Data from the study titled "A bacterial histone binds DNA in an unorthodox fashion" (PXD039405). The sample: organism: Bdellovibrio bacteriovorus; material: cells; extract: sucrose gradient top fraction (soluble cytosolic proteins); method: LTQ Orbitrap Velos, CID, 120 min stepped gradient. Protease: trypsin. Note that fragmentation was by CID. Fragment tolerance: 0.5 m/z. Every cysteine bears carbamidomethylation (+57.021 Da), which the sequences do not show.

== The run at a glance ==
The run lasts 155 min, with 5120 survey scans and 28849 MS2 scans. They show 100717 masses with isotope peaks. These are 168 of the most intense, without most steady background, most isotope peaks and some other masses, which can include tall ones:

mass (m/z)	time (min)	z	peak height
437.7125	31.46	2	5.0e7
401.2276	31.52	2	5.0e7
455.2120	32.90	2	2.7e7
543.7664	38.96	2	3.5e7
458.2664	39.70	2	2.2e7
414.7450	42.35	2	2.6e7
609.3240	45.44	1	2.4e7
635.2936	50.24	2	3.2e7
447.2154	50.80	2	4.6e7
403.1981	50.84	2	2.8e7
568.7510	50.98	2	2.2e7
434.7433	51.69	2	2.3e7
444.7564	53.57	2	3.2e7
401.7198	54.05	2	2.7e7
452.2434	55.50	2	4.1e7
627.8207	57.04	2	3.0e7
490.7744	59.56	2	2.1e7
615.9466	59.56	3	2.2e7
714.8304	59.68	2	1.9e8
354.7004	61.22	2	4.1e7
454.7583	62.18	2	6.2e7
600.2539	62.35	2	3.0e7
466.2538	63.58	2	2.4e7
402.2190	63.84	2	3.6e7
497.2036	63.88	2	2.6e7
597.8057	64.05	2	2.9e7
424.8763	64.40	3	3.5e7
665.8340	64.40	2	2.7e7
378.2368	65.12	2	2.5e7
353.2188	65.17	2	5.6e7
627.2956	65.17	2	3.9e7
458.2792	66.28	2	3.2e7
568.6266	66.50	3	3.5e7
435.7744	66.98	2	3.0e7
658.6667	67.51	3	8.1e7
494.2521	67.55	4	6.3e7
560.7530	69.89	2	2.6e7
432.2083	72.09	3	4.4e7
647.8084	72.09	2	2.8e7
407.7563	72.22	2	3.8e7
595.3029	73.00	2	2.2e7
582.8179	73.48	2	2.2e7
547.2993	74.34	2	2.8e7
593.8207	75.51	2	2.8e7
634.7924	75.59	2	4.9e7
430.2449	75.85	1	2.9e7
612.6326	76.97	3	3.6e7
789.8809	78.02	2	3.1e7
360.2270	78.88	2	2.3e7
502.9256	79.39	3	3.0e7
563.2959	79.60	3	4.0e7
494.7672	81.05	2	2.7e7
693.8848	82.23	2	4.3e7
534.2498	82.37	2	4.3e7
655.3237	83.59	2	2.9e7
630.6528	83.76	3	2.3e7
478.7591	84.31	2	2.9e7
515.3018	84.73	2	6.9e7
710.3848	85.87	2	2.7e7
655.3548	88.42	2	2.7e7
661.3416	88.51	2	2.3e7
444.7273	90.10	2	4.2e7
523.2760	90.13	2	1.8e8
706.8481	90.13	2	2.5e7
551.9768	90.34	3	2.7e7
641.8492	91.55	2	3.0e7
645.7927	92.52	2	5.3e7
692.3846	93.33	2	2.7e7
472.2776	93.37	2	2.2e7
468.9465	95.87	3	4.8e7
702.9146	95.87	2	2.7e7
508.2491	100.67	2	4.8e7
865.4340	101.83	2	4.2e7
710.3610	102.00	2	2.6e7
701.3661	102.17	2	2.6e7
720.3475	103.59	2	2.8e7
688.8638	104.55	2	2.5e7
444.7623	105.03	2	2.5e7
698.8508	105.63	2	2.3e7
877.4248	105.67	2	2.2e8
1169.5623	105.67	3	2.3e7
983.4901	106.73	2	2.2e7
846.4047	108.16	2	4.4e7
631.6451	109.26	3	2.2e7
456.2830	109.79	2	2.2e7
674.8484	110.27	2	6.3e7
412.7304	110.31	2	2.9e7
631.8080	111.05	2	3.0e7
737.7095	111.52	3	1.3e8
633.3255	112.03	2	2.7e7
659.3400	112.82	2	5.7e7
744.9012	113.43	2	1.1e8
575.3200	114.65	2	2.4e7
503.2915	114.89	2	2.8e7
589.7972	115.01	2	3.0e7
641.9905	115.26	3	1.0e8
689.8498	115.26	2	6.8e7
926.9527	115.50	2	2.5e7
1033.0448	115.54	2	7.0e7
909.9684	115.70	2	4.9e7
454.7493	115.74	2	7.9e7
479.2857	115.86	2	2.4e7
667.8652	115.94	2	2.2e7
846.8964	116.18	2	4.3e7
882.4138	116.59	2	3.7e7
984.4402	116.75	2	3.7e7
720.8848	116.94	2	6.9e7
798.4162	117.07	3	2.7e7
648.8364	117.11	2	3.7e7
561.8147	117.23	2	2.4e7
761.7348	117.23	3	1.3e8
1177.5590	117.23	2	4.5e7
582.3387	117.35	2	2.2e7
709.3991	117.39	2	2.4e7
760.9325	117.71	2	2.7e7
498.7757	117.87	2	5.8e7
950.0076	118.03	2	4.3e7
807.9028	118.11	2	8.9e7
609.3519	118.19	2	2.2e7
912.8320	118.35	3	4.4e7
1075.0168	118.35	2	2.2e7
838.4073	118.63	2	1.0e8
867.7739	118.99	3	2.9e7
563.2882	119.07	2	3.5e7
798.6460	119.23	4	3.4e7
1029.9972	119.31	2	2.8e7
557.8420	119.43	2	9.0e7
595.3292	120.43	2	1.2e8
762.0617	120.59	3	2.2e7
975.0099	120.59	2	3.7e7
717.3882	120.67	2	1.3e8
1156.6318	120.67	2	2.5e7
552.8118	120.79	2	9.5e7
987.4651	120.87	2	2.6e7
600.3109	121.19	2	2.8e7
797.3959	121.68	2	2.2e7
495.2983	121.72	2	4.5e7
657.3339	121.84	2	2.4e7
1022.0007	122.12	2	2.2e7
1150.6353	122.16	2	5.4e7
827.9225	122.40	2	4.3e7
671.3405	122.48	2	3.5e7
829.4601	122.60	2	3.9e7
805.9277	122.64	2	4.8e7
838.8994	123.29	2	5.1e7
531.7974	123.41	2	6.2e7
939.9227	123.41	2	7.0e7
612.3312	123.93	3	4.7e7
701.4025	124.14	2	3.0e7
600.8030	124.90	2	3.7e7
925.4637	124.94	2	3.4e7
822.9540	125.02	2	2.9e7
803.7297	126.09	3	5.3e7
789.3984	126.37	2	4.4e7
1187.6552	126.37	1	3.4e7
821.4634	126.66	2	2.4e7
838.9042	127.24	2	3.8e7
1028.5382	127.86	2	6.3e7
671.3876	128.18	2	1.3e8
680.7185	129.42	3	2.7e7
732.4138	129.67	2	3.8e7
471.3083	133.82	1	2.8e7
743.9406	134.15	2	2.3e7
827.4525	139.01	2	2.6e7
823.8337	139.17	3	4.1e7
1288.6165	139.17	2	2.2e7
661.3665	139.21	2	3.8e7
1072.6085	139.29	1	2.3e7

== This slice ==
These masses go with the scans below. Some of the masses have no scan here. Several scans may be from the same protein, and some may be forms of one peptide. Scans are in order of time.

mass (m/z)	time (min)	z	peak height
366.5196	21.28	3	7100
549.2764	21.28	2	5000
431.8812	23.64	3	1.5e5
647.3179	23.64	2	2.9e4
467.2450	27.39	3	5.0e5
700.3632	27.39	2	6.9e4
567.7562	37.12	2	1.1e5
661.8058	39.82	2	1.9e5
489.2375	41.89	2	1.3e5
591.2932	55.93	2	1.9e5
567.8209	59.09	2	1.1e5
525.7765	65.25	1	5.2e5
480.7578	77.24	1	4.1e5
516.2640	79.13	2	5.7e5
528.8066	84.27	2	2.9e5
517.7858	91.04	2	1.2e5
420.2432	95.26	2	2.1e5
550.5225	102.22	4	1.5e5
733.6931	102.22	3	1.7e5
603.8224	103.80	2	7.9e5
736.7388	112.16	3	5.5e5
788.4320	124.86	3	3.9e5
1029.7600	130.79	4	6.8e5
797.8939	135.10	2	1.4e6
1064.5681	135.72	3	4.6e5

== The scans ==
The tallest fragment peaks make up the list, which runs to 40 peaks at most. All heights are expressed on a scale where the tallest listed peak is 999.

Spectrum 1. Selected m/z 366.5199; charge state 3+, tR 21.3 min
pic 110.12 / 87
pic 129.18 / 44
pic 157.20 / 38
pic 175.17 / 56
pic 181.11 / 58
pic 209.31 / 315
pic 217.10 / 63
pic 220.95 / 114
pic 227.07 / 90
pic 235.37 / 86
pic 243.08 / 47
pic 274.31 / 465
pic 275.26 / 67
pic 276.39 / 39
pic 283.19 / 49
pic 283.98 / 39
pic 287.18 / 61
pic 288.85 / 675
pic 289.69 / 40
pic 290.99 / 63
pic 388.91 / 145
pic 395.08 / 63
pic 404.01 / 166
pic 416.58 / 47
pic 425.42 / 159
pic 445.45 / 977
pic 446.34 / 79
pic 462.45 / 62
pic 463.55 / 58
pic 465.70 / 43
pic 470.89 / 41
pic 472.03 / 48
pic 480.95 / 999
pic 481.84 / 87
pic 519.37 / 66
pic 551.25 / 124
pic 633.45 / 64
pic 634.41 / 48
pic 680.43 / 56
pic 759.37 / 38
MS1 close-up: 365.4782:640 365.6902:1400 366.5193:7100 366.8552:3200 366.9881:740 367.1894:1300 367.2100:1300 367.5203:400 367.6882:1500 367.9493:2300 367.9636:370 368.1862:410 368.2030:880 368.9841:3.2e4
First choice: HAIGGDESRR (confidence 99%)
From: DUF429 domain-containing protein (Bd1028, Q6MP38)
Assigned peaks: immonium H at 110.12 | y1 at 175.17 | a2 at 181.11 | b2 at 209.31 | y4^2 at 274.31 | y7^2 at 388.91 | y8^2 at 445.45 | b9^2 at 462.45 | y9^2 at 480.95 | b6 at 551.25 | b7 at 680.43

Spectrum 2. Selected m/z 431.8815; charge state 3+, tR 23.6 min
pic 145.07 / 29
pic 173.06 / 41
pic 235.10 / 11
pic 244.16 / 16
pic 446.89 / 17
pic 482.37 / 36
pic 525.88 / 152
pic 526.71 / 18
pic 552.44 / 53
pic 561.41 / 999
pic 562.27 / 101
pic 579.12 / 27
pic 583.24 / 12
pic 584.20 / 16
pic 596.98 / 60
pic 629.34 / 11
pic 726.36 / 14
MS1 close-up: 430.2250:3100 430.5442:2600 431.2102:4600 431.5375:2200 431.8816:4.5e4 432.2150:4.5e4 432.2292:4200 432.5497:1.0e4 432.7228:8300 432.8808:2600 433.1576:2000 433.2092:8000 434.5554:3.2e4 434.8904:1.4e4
First choice: TAASATHAGDVHR (confidence 99%)
From: DUF429 domain-containing protein (Bd1028, Q6MP38)
Assigned peaks: a2 at 145.07 | b2 at 173.06 | y9^2 at 482.37 | y10^2 at 525.88 | y11-18^2 at 552.44 | y11^2 at 561.41 | y12^2 at 596.98

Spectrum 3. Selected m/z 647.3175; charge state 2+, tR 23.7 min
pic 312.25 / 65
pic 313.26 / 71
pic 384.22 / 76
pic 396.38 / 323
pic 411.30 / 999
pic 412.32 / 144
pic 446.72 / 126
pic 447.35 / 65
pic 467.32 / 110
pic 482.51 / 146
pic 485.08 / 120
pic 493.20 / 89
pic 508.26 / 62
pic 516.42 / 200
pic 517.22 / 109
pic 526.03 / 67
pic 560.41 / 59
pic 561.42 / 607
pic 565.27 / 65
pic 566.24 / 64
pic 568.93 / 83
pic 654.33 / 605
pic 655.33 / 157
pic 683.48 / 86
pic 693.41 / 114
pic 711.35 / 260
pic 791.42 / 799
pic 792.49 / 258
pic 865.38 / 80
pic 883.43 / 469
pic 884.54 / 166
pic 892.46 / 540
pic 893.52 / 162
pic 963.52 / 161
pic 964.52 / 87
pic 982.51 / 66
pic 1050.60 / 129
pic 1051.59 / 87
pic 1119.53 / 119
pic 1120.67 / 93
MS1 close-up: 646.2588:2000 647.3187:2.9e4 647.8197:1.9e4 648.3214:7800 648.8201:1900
The same neutral mass as scan 2, at another charge and at about the same time. Shared peaks include that scan's y9^2, y10^2 and y11^2.
First choice: TAASATHAGDVHR (confidence 99%)
From: DUF429 domain-containing protein (Bd1028, Q6MP38)
Assigned peaks: y2 at 312.25 | b4-18 at 313.26 | b5-18 at 384.22 | y7^2 at 396.38 | y3 at 411.30 | y3 isotope at 412.32 | y8^2 at 446.72 | y9^2 at 482.51 | y4-18 at 508.26 | y10^2 at 526.03 | b12^2 at 560.41 | y11^2 at 561.42 | y5-18 at 565.27 | y6 at 654.33 | y6 isotope at 655.33 | b8-18 at 693.41 | b8 at 711.35 | y7 at 791.42 | y7 isotope at 792.49 | b10-18 at 865.38 | b10 at 883.43 | b10 isotope at 884.54 | y8 at 892.46 | y8 isotope at 893.52 | y9 at 963.52 | b11 at 982.51 | y10 at 1050.60 | y10 isotope at 1051.59 | b12 at 1119.53 | b12 isotope at 1120.67

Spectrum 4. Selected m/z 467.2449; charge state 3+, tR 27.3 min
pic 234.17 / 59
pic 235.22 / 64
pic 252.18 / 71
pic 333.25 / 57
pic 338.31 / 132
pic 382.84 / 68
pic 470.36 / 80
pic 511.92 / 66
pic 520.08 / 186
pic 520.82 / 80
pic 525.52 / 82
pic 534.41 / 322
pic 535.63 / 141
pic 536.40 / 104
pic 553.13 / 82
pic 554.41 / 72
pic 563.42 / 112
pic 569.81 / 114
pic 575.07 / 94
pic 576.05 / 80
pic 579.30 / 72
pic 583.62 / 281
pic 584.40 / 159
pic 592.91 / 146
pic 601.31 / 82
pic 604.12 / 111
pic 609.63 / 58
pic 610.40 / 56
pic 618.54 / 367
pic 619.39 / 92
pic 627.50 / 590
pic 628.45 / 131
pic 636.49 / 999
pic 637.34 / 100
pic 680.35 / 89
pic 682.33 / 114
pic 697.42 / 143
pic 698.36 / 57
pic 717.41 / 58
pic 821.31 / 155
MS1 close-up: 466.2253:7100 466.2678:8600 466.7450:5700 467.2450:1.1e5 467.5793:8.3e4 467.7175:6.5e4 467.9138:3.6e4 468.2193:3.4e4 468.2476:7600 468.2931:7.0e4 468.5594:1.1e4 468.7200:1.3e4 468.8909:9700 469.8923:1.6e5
First choice: GASNHHVNLHVSK (confidence 99%)
From: Putative molybdopterin oxidoreductase (Bd1612, Q6MML5)
Assigned peaks: y2 at 234.17 | y3 at 333.25 | y4 at 470.36 | b10^2 at 534.41 | y10^2 at 592.91 | b6 at 604.12 | b12-18^2 at 618.54 | b12^2 at 627.50 | y11^2 at 636.49 | y6-17 at 680.35 | y6 at 697.42 | y6 isotope at 698.36

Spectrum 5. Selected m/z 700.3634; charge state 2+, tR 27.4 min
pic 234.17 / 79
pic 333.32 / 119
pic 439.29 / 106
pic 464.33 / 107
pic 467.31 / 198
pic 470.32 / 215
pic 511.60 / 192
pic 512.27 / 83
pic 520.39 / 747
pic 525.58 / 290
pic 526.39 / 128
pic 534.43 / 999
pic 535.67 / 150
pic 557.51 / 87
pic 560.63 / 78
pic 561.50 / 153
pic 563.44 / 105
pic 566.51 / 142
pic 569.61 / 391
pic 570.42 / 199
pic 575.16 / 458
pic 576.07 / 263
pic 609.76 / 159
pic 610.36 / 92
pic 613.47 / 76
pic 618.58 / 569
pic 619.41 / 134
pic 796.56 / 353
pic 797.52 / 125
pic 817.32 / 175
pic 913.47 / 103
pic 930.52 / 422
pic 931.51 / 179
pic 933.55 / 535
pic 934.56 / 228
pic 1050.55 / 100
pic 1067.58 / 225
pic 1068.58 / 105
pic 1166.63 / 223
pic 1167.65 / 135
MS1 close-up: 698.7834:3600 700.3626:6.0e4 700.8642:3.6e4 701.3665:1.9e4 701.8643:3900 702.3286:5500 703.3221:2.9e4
The same neutral mass as scan 4, at another charge and at about the same time. Shared peaks include that scan's b10^2, y2, y3 and y4.
First choice: GASNHHVNLHVSK (confidence 99%)
From: Putative molybdopterin oxidoreductase (Bd1612, Q6MML5)
Assigned peaks: y2 at 234.17 | y3 at 333.32 | a5 at 439.29 | b5 or y8^2 at 467.31 | y4 at 470.32 | b10^2 at 534.43 | y7 at 796.56 | y7 isotope at 797.52 | b8 at 817.32 | b9-17 at 913.47 | b9 at 930.52 | b9 isotope at 931.51 | y8 at 933.55 | y8 isotope at 934.56 | b10-17 at 1050.55 | b10 at 1067.58 | b10 isotope at 1068.58 | b11 at 1166.63

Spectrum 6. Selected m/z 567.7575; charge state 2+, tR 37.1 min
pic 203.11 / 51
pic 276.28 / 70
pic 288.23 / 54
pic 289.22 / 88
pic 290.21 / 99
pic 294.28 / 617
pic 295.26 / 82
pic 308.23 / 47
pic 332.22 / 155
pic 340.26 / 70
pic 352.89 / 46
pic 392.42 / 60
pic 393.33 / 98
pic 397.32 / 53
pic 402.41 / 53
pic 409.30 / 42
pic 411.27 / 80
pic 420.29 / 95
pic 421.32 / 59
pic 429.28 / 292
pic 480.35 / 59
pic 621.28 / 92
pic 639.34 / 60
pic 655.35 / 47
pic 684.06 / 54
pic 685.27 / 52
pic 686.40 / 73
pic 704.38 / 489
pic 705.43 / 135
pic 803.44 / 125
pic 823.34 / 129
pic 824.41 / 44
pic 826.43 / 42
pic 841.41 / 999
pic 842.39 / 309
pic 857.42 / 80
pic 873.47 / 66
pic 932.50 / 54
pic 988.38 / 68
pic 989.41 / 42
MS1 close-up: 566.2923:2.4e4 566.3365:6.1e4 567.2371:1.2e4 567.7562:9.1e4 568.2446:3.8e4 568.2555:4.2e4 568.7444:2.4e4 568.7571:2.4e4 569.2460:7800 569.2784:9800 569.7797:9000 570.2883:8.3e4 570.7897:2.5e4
First choice: SDEVHSADFK (confidence 99%)
From: DUF429 domain-containing protein (Bd1028, Q6MP38)
Assigned peaks: b2 at 203.11 | y2-18 at 276.28 | y2 at 294.28 | b3 at 332.22 | y6^2 at 352.89 | y7-18^2 at 393.33 | y7^2 at 402.41 | y3 at 409.30 | y4 at 480.35 | b6 at 655.35 | y6-18 at 686.40 | y6 at 704.38 | y6 isotope at 705.43 | y7 at 803.44 | b8-18 at 823.34 | b8 at 841.41 | b8 isotope at 842.39 | y8 at 932.50 | b9 at 988.38 | b9 isotope at 989.41

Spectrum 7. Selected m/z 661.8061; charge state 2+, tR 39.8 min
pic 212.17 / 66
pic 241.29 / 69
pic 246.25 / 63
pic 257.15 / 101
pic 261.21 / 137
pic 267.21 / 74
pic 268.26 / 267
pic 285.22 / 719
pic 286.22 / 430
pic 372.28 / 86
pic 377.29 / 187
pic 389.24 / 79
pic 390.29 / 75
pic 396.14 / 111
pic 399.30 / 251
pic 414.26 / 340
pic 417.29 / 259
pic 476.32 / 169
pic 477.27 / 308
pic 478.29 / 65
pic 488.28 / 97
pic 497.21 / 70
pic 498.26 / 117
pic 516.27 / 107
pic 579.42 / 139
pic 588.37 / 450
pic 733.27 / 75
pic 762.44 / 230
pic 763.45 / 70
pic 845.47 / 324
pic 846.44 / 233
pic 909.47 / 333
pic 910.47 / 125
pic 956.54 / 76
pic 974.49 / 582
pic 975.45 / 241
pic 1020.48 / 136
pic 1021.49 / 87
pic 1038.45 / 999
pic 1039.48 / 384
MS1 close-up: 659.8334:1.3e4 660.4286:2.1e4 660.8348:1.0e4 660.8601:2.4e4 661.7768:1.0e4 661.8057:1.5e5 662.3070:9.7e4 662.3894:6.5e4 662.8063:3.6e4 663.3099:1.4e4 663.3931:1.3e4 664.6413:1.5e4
First choice: FHEM[Oxidation]TALSEGGK (confidence 99%)
From: HD-GYP domain-containing protein (Bd1822, Q6MM25)
Assigned peaks: a2 at 257.15 | y3 at 261.21 | b2-18 at 267.21 | b2 at 285.22 | y4-18 at 372.28 | y4 at 390.29 | b3-18 at 396.14 | b3 at 414.26 | y5 at 477.27 | y5 isotope at 478.29 | y11-18^2 at 579.42 | y11^2 at 588.37 | b6 at 733.27 | y8 at 762.44 | y8 isotope at 763.45 | b7 at 846.44 | y9 at 909.47 | y9 isotope at 910.47 | y10-18 at 1020.48 | y10 at 1038.45 | y10 isotope at 1039.48

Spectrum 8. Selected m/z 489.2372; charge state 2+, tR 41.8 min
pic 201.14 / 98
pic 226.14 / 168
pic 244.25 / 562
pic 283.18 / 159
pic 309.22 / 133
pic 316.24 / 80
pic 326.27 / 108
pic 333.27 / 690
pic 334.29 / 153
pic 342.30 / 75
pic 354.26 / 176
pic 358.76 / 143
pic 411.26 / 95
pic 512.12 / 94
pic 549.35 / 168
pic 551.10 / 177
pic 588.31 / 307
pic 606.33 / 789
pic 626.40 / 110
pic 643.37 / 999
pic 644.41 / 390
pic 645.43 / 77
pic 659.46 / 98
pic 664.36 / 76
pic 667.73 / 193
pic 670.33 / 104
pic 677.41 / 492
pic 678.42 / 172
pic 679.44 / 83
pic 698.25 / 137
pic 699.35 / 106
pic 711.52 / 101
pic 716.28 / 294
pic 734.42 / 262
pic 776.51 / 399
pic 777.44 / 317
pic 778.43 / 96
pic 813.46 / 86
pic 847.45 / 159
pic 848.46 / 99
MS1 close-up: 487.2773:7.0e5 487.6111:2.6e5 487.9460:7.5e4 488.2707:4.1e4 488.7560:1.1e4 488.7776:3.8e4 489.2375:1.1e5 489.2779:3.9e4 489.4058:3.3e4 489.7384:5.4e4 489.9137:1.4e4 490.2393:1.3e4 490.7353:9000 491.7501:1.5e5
First choice: ENGAGTGFPK (confidence 98%)
From: HD-GYP domain-containing protein (Bd1822, Q6MM25)
Assigned peaks: b2-18 at 226.14 | y2 at 244.25 | b3-18 at 283.18 | b4-18 at 354.26 | b5-18 at 411.26 | y5 at 549.35 | y6 at 606.33 | y7 at 677.41 | y7 isotope at 678.42 | y8 at 734.42 | b9-18 at 813.46 | y9 at 848.46

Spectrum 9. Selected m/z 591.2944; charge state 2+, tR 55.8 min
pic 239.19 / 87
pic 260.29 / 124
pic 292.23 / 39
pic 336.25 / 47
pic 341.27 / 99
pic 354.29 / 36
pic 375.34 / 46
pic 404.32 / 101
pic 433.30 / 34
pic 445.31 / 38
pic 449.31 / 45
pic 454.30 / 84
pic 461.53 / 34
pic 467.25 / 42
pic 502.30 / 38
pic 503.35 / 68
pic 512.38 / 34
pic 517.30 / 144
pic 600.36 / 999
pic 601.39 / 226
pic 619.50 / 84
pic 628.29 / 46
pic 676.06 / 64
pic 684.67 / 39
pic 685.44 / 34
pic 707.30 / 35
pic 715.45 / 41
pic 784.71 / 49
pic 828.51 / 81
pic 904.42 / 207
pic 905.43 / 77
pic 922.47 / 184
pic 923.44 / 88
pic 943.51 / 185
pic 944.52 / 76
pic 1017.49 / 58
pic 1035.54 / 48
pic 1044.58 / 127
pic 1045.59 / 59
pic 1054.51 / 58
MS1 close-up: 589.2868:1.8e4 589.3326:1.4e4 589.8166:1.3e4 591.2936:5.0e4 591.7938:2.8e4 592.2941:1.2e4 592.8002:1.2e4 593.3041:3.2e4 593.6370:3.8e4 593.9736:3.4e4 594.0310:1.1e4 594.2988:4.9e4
First choice: HTDLDPQDLK (confidence 99%)
From: MnmC-like methyltransferase domain-containing protein (Bd1986, Q6MLM1)
Assigned peaks: b2 at 239.19 | y2 at 260.29 | b3-18 at 336.25 | b3 at 354.29 | y3 at 375.34 | b7^2 at 404.32 | b4-18 at 449.31 | b4 at 467.25 | y4 at 503.35 | y5 at 600.36 | y5 isotope at 601.39 | y6 at 715.45 | y7 at 828.51 | b8-18 at 904.42 | b8 at 922.47 | b8 isotope at 923.44 | y8 at 943.51 | y8 isotope at 944.52 | b9-18 at 1017.49 | b9 at 1035.54 | y9 at 1044.58 | y9 isotope at 1045.59

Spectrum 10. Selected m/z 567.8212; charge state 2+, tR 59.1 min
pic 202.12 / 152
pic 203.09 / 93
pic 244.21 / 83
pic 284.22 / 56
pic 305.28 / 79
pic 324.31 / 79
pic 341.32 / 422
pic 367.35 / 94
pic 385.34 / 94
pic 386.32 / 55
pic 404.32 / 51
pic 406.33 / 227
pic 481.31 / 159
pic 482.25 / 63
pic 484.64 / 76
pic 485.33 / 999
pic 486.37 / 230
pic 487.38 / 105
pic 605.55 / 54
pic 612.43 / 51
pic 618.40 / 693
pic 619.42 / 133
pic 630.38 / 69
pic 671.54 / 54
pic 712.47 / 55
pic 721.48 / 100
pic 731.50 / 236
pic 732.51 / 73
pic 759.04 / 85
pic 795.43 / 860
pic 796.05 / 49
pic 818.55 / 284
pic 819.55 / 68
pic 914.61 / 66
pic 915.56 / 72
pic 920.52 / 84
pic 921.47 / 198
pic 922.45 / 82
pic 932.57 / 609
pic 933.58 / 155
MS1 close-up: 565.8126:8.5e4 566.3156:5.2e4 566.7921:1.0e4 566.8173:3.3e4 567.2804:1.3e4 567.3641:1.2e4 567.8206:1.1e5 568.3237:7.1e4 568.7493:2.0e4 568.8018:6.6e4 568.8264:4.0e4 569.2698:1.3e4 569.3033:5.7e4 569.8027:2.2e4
First choice: TTNSLIVTASK (confidence 99%)
From: General secretion pathway protein D (gspD, Q6MMM9)
Assigned peaks: b2 at 203.09 | y5-18^2 at 244.21 | y3 at 305.28 | b4 at 404.32 | y4 at 406.33 | b6-18 at 612.43 | y6 at 618.40 | y6 isotope at 619.42 | b6 at 630.38 | b7-17 at 712.47 | y7 at 731.50 | y7 isotope at 732.51 | y8 at 818.55 | y8 isotope at 819.55 | y9-18 at 914.61 | y9-17 at 915.56 | y9 at 932.57 | y9 isotope at 933.58

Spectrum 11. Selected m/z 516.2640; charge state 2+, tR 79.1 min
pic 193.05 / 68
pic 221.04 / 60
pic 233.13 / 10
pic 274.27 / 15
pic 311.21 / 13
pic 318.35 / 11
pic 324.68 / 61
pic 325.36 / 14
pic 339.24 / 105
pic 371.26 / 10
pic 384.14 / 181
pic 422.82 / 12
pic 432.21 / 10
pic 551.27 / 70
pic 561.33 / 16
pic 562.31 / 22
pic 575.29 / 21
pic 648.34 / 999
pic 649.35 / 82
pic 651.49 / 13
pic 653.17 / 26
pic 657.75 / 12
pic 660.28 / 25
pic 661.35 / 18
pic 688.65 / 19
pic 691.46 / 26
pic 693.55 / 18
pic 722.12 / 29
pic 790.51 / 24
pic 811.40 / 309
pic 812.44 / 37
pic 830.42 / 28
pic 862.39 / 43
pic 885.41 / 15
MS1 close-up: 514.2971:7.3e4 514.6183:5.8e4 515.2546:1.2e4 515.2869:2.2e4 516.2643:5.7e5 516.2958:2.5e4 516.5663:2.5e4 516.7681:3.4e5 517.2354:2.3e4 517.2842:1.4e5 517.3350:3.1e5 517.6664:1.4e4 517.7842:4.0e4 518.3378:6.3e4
First choice: GYYPYQLK (confidence 99%)
From: HD-GYP domain-containing protein (Bd1822, Q6MM25)
Assigned peaks: a2 at 193.05 | b2 at 221.04 | y5^2 at 324.68 | b3 at 384.14 | y4 at 551.27 | y5 at 648.34 | y5 isotope at 649.35 | y6 at 811.40 | y6 isotope at 812.44 | b7 at 885.41

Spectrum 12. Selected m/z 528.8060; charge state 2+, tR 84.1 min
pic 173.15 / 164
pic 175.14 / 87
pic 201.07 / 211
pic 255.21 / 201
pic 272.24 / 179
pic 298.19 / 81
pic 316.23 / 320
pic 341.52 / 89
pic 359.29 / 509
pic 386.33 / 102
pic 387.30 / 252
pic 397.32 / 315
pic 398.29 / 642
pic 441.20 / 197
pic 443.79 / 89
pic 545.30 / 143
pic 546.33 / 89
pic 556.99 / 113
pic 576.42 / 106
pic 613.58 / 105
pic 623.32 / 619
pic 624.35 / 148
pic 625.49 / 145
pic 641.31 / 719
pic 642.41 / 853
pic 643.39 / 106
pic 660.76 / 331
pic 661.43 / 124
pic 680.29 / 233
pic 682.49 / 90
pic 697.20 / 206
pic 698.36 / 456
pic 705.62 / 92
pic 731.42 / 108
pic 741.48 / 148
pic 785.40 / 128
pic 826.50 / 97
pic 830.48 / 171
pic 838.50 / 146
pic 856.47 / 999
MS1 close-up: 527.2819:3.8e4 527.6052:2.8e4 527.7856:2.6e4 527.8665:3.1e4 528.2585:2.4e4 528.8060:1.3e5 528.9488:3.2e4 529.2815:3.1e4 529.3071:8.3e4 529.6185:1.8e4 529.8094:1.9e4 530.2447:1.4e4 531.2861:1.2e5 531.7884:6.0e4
First choice: TVDVLIGSPR (confidence 99%)
From: HD-GYP domain-containing protein (Bd1822, Q6MM25)
Assigned peaks: a2 at 173.15 | y1 at 175.14 | b2 at 201.07 | y2-17 at 255.21 | y2 at 272.24 | b3-18 at 298.19 | b3 at 316.23 | y3 at 359.29 | a4 at 387.30 | b4-18 at 397.32 | b6-18 at 623.32 | b6-18 isotope at 624.35 | b6 at 641.31 | y6 at 642.41 | y6 isotope at 643.39 | b7-18 at 680.29 | b7 at 698.36 | y7 at 741.48 | b8 at 785.40 | y8-18 at 838.50 | y8 at 856.47

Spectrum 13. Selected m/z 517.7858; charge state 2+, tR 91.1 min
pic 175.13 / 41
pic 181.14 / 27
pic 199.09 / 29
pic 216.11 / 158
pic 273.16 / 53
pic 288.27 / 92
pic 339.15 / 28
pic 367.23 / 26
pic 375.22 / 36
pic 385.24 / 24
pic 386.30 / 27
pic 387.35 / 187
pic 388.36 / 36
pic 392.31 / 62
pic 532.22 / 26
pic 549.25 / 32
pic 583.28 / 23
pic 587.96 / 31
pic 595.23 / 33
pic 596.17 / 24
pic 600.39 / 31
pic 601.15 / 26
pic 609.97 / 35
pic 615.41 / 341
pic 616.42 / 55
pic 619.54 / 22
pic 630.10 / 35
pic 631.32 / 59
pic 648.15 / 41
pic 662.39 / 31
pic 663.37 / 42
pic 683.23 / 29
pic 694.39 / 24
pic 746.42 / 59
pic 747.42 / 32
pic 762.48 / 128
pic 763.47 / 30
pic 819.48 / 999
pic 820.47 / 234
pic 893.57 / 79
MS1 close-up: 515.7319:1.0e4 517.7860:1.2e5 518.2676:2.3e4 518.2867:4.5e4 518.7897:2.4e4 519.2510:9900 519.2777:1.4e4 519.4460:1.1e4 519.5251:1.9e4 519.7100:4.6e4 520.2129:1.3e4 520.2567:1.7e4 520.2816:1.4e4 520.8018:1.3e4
First choice: SQGFEVVLR (confidence 99%)
From: MnmC-like methyltransferase domain-containing protein (Bd1986, Q6MLM1)
Assigned peaks: y1 at 175.13 | b2-17 at 199.09 | b2 at 216.11 | b3 at 273.16 | y2 at 288.27 | y3 at 387.35 | y3 isotope at 388.36 | b5-17 at 532.22 | b5 at 549.25 | y5 at 615.41 | y5 isotope at 616.42 | b6-17 at 631.32 | b7 at 747.42 | y6 at 762.48 | y6 isotope at 763.47 | y7 at 819.48 | y7 isotope at 820.47

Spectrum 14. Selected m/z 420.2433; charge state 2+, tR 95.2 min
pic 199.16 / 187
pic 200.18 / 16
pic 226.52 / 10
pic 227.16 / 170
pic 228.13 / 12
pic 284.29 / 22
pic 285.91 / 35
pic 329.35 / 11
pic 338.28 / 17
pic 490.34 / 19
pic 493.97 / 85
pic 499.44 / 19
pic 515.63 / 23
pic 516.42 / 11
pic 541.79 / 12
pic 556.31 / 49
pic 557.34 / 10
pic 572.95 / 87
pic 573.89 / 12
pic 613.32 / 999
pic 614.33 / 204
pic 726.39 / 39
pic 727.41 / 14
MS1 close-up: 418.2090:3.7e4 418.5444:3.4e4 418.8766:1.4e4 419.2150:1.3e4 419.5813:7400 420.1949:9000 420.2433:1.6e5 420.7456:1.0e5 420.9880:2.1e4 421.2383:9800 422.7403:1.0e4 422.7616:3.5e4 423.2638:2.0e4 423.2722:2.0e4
First choice: LLGFAYR (confidence 99%)
From: HD-GYP domain-containing protein (Bd1822, Q6MM25)
Assigned peaks: a2 at 199.16 | b2 at 227.16 | b3 at 284.29 | y4 at 556.31 | y4 isotope at 557.34 | y5 at 613.32 | y5 isotope at 614.33 | y6 at 726.39 | y6 isotope at 727.41

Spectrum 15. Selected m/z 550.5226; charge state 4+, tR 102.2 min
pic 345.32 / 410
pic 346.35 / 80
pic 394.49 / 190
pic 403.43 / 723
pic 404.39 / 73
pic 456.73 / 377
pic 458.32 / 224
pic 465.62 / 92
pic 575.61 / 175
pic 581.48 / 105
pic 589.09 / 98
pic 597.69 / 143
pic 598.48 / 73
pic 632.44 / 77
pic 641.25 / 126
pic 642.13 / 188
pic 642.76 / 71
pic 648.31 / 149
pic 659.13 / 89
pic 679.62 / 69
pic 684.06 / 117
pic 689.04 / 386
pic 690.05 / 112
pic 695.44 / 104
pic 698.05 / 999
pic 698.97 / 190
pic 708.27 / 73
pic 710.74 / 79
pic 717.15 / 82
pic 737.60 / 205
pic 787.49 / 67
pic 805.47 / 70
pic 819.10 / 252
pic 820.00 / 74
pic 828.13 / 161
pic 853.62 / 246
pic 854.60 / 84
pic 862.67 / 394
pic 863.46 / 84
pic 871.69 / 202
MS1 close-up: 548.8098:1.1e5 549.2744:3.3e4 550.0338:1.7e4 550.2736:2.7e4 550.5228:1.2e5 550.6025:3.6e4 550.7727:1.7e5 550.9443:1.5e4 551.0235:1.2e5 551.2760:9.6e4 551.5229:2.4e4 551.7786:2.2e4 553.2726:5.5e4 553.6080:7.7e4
First choice: EQCFEALHHEIPYSIAVR (confidence 90%)
From: GTPase Era (era, Q6MLR4)
Assigned peaks: y3 at 345.32 | y7^2 at 403.43 | y4 at 458.32 | b14^3 at 581.48 | b10-18^2 at 632.44 | b10^2 at 641.25 | y16^3 at 648.31 | b11-18^2 at 689.04 | b11^2 at 698.05 | y6 at 708.27 | y7-18 at 787.49 | y7 at 805.47 | b13-18^2 at 819.10 | b13^2 at 828.13 | b14-18^2 at 862.67 | b14^2 at 871.69

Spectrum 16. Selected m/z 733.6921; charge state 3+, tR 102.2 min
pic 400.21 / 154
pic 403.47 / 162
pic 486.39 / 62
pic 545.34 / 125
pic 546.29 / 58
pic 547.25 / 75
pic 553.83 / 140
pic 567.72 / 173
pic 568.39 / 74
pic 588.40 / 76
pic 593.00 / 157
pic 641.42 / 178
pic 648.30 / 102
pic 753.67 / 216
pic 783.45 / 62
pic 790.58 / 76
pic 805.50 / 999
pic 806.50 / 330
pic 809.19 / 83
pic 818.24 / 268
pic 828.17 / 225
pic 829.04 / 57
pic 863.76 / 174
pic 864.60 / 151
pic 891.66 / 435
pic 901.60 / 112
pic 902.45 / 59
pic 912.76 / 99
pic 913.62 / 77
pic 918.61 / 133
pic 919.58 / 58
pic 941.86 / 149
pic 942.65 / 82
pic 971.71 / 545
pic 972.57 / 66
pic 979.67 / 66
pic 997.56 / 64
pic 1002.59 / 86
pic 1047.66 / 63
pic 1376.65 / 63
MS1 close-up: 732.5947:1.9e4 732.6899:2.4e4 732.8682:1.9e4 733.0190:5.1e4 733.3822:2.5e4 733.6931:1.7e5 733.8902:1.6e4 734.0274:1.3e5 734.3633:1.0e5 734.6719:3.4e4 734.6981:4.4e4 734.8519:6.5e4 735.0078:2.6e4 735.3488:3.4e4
Same neutral mass as scan 15, in a different charge state and at about the same time. Shared peaks include scan 15's b10^2, b13^2, y7, y7^2 and y16^3.
First choice: EQCFEALHHEIPYSIAVR (confidence 99%)
From: GTPase Era (era, Q6MLR4)
Assigned peaks: b3-18 at 400.21 | y7^2 at 403.47 | y5 at 545.34 | y5 isotope at 546.29 | b4-18 at 547.25 | b9-18^2 at 567.72 | y10^2 at 593.00 | b10^2 at 641.42 | y16^3 at 648.30 | y13^2 at 753.67 | y7 at 805.50 | y7 isotope at 806.50 | y14-18^2 at 809.19 | y14^2 at 818.24 | b13^2 at 828.17 | y15^2 at 891.66 | y8-17 at 901.60 | y8-17 isotope at 902.45 | y8 at 918.61 | y8 isotope at 919.58 | y16^2 at 971.71 | b8-18 at 997.56 | y9 at 1047.66 | b11-18 at 1376.65

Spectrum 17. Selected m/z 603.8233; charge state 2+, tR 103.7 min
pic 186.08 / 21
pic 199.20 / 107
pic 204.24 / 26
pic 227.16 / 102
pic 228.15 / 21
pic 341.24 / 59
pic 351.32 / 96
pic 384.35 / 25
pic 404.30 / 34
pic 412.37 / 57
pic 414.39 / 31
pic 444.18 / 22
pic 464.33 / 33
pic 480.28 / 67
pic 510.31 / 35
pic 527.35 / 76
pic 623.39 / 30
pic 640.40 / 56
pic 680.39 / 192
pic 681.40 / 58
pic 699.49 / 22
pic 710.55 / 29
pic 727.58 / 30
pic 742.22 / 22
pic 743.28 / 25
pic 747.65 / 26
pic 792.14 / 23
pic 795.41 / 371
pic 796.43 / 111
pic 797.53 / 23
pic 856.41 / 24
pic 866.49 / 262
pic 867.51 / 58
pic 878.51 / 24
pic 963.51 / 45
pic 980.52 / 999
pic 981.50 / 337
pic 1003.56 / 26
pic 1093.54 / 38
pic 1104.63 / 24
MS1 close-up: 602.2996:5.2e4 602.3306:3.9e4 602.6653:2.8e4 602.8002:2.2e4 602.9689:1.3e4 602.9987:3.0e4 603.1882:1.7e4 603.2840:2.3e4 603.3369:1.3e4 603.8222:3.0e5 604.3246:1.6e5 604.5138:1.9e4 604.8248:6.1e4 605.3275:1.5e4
First choice: LLNADISEFGK (confidence 99%)
From: HD-GYP domain-containing protein (Bd1822, Q6MM25)
Assigned peaks: y2-18 at 186.08 | a2 at 199.20 | y2 at 204.24 | b2 at 227.16 | b3 at 341.24 | y3 at 351.32 | a4 at 384.35 | b4 at 412.37 | y4 at 480.28 | b5-17 at 510.31 | b5 at 527.35 | b6-17 at 623.39 | b6 at 640.40 | y6 at 680.39 | y6 isotope at 681.40 | a7 at 699.49 | b7-17 at 710.55 | y7 at 795.41 | y7 isotope at 796.43 | b8 at 856.41 | y8 at 866.49 | y8 isotope at 867.51 | y9-17 at 963.51 | y9 at 980.52 | y9 isotope at 981.50 | b9 at 1003.56 | y10 at 1093.54

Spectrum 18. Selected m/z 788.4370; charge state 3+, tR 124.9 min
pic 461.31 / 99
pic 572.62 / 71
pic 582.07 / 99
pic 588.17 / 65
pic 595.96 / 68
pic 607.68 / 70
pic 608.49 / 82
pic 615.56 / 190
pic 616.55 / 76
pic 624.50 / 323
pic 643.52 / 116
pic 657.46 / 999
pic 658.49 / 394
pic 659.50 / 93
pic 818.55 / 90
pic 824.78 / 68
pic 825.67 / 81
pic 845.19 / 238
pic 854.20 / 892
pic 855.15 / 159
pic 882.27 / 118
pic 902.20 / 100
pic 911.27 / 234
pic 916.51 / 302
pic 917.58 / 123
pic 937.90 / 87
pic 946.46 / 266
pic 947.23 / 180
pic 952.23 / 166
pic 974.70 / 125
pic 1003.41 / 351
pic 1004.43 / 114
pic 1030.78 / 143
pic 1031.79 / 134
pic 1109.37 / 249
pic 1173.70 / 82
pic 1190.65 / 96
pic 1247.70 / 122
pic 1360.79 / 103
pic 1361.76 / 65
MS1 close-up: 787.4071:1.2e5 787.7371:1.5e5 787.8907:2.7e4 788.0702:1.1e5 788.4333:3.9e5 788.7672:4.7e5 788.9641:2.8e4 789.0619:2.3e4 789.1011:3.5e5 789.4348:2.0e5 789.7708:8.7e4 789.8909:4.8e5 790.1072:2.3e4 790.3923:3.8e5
First choice: ESAAIAGLLHNIGLSQMPVSAGVK (confidence 90%)
From: HD-GYP domain-containing protein (Bd1822, Q6MM25)
Assigned peaks: y5 at 461.31 | b12^2 at 595.96 | y18^3 at 607.68 | b13-18^2 at 615.56 | b13^2 at 624.50 | y7 at 657.46 | y7 isotope at 658.49 | b17-18^2 at 845.19 | b17^2 at 854.20 | y18^2 at 911.27 | y9 at 916.51 | y9 isotope at 917.58 | y19^2 at 946.46 | b19^2 at 952.23 | y10 or y20^2 at 1003.41 | b23^2 or y23-17^2 at 1109.37 | y12 at 1173.70 | b12 at 1190.65 | b13 at 1247.70 | b14 at 1360.79 | b14 isotope at 1361.76

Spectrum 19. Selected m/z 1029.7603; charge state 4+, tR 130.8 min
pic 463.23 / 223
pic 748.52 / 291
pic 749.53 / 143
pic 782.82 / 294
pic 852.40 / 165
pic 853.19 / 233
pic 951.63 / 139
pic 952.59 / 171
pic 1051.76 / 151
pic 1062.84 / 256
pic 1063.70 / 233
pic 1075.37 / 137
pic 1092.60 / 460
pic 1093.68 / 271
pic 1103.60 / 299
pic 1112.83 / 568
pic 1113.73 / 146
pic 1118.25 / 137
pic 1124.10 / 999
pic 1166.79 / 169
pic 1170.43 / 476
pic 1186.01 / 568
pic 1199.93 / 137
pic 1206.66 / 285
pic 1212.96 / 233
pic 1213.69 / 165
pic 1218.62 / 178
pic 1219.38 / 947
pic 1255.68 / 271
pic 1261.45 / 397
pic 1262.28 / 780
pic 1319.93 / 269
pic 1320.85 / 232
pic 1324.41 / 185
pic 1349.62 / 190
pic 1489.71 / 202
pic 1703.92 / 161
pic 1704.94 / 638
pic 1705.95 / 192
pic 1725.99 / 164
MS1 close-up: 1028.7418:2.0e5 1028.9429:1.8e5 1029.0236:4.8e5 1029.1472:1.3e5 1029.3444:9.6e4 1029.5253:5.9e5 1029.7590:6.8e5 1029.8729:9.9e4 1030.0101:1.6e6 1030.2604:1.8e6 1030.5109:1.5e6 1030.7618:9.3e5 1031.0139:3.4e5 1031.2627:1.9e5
First choice: SIDEALDHGTSESFKPILALVDGQDGTNLTNEWVQSTK (confidence 90%)
From: HD-GYP domain-containing protein (Bd1822, Q6MM25)
Assigned peaks: y4 at 463.23 | y6 at 748.52 | y6 isotope at 749.53 | y9 at 1092.60 | y9 isotope at 1093.68 | b21-18^2 at 1103.60 | b21^2 at 1112.83 | b22^2 at 1170.43 | b33^3 at 1186.01 | b12 at 1255.68 | b35^3 at 1261.45 | y11 or b25^2 at 1319.93 | b37^3 at 1324.41 | b14 at 1489.71 | y15-17 at 1703.92

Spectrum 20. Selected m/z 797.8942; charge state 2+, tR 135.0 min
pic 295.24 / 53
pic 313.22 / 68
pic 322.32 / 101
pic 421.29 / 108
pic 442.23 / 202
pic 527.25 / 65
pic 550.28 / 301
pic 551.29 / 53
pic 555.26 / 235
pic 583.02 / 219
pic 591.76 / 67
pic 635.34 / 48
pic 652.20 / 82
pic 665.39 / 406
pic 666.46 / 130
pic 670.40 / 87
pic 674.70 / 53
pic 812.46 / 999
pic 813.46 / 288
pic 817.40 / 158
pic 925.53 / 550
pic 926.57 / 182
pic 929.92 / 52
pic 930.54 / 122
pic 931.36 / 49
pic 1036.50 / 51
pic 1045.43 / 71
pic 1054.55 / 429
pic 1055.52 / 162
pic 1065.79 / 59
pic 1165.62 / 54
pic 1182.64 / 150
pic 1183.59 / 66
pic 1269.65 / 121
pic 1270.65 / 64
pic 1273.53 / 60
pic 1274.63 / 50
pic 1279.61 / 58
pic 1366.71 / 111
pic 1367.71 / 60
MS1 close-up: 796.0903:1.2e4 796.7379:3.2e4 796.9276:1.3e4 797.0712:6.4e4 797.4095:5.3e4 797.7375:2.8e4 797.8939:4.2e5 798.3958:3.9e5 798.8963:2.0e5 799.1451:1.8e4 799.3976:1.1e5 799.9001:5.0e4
First choice: DLPSQEIFDEVFR (confidence 99%)
From: HD-GYP domain-containing protein (Bd1822, Q6MM25)
Assigned peaks: y2 at 322.32 | y3 at 421.29 | y4 at 550.28 | y4 isotope at 551.29 | y9-18^2 at 583.02 | y9^2 at 591.76 | y10^2 at 635.34 | b6-18 at 652.20 | y5 at 665.39 | y5 isotope at 666.46 | b6 at 670.40 | y6 at 812.46 | y6 isotope at 813.46 | y7 at 925.53 | y7 isotope at 926.57 | b8 at 930.54 | b8 isotope at 931.36 | y8-18 at 1036.50 | b9 at 1045.43 | y8 at 1054.55 | y8 isotope at 1055.52 | y9-17 at 1165.62 | y9 at 1182.64 | y9 isotope at 1183.59 | y10 at 1269.65 | y10 isotope at 1270.65 | b11 at 1273.53 | b11 isotope at 1274.63 | y11 at 1366.71 | y11 isotope at 1367.71

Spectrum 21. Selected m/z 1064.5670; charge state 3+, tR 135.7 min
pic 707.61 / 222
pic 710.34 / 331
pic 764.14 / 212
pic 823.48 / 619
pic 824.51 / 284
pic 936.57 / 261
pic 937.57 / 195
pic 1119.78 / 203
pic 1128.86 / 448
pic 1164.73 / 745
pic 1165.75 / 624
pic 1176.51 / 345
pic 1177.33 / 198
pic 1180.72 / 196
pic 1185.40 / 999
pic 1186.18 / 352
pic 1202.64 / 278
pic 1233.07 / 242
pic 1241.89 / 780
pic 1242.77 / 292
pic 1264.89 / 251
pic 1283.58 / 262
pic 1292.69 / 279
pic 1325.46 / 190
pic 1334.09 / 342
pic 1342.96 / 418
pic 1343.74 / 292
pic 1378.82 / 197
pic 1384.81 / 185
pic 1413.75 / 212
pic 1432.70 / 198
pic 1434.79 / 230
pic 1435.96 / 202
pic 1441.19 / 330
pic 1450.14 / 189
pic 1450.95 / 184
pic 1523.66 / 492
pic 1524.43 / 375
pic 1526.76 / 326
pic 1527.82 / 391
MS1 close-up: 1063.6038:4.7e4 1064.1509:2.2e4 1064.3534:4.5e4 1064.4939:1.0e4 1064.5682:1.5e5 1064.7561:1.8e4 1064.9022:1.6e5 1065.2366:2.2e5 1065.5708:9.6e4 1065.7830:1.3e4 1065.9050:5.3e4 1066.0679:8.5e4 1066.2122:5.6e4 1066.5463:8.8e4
First choice: TATQAIQDLRDEALSGSGNVDLLLTTTIFK (confidence 90%)
From: HD-GYP domain-containing protein (Bd1822, Q6MM25)
Assigned peaks: b13^2 at 707.61 | y6 at 710.34 | b14^2 at 764.14 | y7 at 823.48 | y7 isotope at 824.51 | y8 at 936.57 | y8 isotope at 937.57 | b22-18^2 at 1119.78 | b22^2 at 1128.86 | y10 at 1164.73 | y10 isotope at 1165.75 | b23^2 at 1185.40 | b24-17^2 or b24-18^2 at 1233.07 | b24^2 at 1241.89 | b26^2 at 1342.96 | b13 at 1413.75 | y13 at 1434.79 | y13 isotope at 1435.96 | b28^2 at 1450.14 | b29^2 at 1523.66 | b14 at 1526.76

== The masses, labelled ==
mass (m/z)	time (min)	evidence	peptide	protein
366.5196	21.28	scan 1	HAIGGDESRR	DUF429 domain-containing protein (Q6MP38)
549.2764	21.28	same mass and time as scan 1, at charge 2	HAIGGDESRR	DUF429 domain-containing protein (Q6MP38)
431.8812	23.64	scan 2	TAASATHAGDVHR	DUF429 domain-containing protein (Q6MP38)
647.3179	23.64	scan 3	TAASATHAGDVHR	DUF429 domain-containing protein (Q6MP38)
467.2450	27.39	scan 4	GASNHHVNLHVSK	Putative molybdopterin oxidoreductase (Q6MML5)
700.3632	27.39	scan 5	GASNHHVNLHVSK	Putative molybdopterin oxidoreductase (Q6MML5)
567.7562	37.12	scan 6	SDEVHSADFK	DUF429 domain-containing protein (Q6MP38)
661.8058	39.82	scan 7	FHEM[Oxidation]TALSEGGK	HD-GYP domain-containing protein (Q6MM25)
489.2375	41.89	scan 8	ENGAGTGFPK	HD-GYP domain-containing protein (Q6MM25)
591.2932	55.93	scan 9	HTDLDPQDLK	MnmC-like methyltransferase domain-containing protein (Q6MLM1)
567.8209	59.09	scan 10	TTNSLIVTASK	gspD
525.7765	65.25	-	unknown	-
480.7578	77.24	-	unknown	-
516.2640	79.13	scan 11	GYYPYQLK	HD-GYP domain-containing protein (Q6MM25)
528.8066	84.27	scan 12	TVDVLIGSPR	HD-GYP domain-containing protein (Q6MM25)
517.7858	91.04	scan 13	SQGFEVVLR	MnmC-like methyltransferase domain-containing protein (Q6MLM1)
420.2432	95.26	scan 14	LLGFAYR	HD-GYP domain-containing protein (Q6MM25)
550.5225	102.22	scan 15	EQCFEALHHEIPYSIAVR	era
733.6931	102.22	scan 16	EQCFEALHHEIPYSIAVR	era
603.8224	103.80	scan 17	LLNADISEFGK	HD-GYP domain-containing protein (Q6MM25)
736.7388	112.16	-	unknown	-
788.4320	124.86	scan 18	ESAAIAGLLHNIGLSQMPVSAGVK	HD-GYP domain-containing protein (Q6MM25)
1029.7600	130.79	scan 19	SIDEALDHGTSESFKPILALVDGQDGTNLTNEWVQSTK	HD-GYP domain-containing protein (Q6MM25)
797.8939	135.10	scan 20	DLPSQEIFDEVFR	HD-GYP domain-containing protein (Q6MM25)
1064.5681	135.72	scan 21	TATQAIQDLRDEALSGSGNVDLLLTTTIFK	HD-GYP domain-containing protein (Q6MM25)

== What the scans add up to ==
- Scans 1, 2, 3 and 6: 3 peptides of DUF429 domain-containing protein (Bd1028, Q6MP38). These scans cover residues 31-43, 82-91 and 231-240 of its 312 residues.
- Scans 7, 8, 11, 12, 14, 17, 18, 19, 20 and 21: 10 peptides of HD-GYP domain-containing protein (Bd1822, Q6MM25). These scans cover residues 8-17, 30-37, 41-78, 271-283, 317-340, 384-393, 395-424 and 428-457 of its 463 residues.
- Scans 9 and 13: 2 peptides of MnmC-like methyltransferase domain-containing protein (Bd1986, Q6MLM1). These scans cover residues 140-149 and 227-235 of its 251 residues.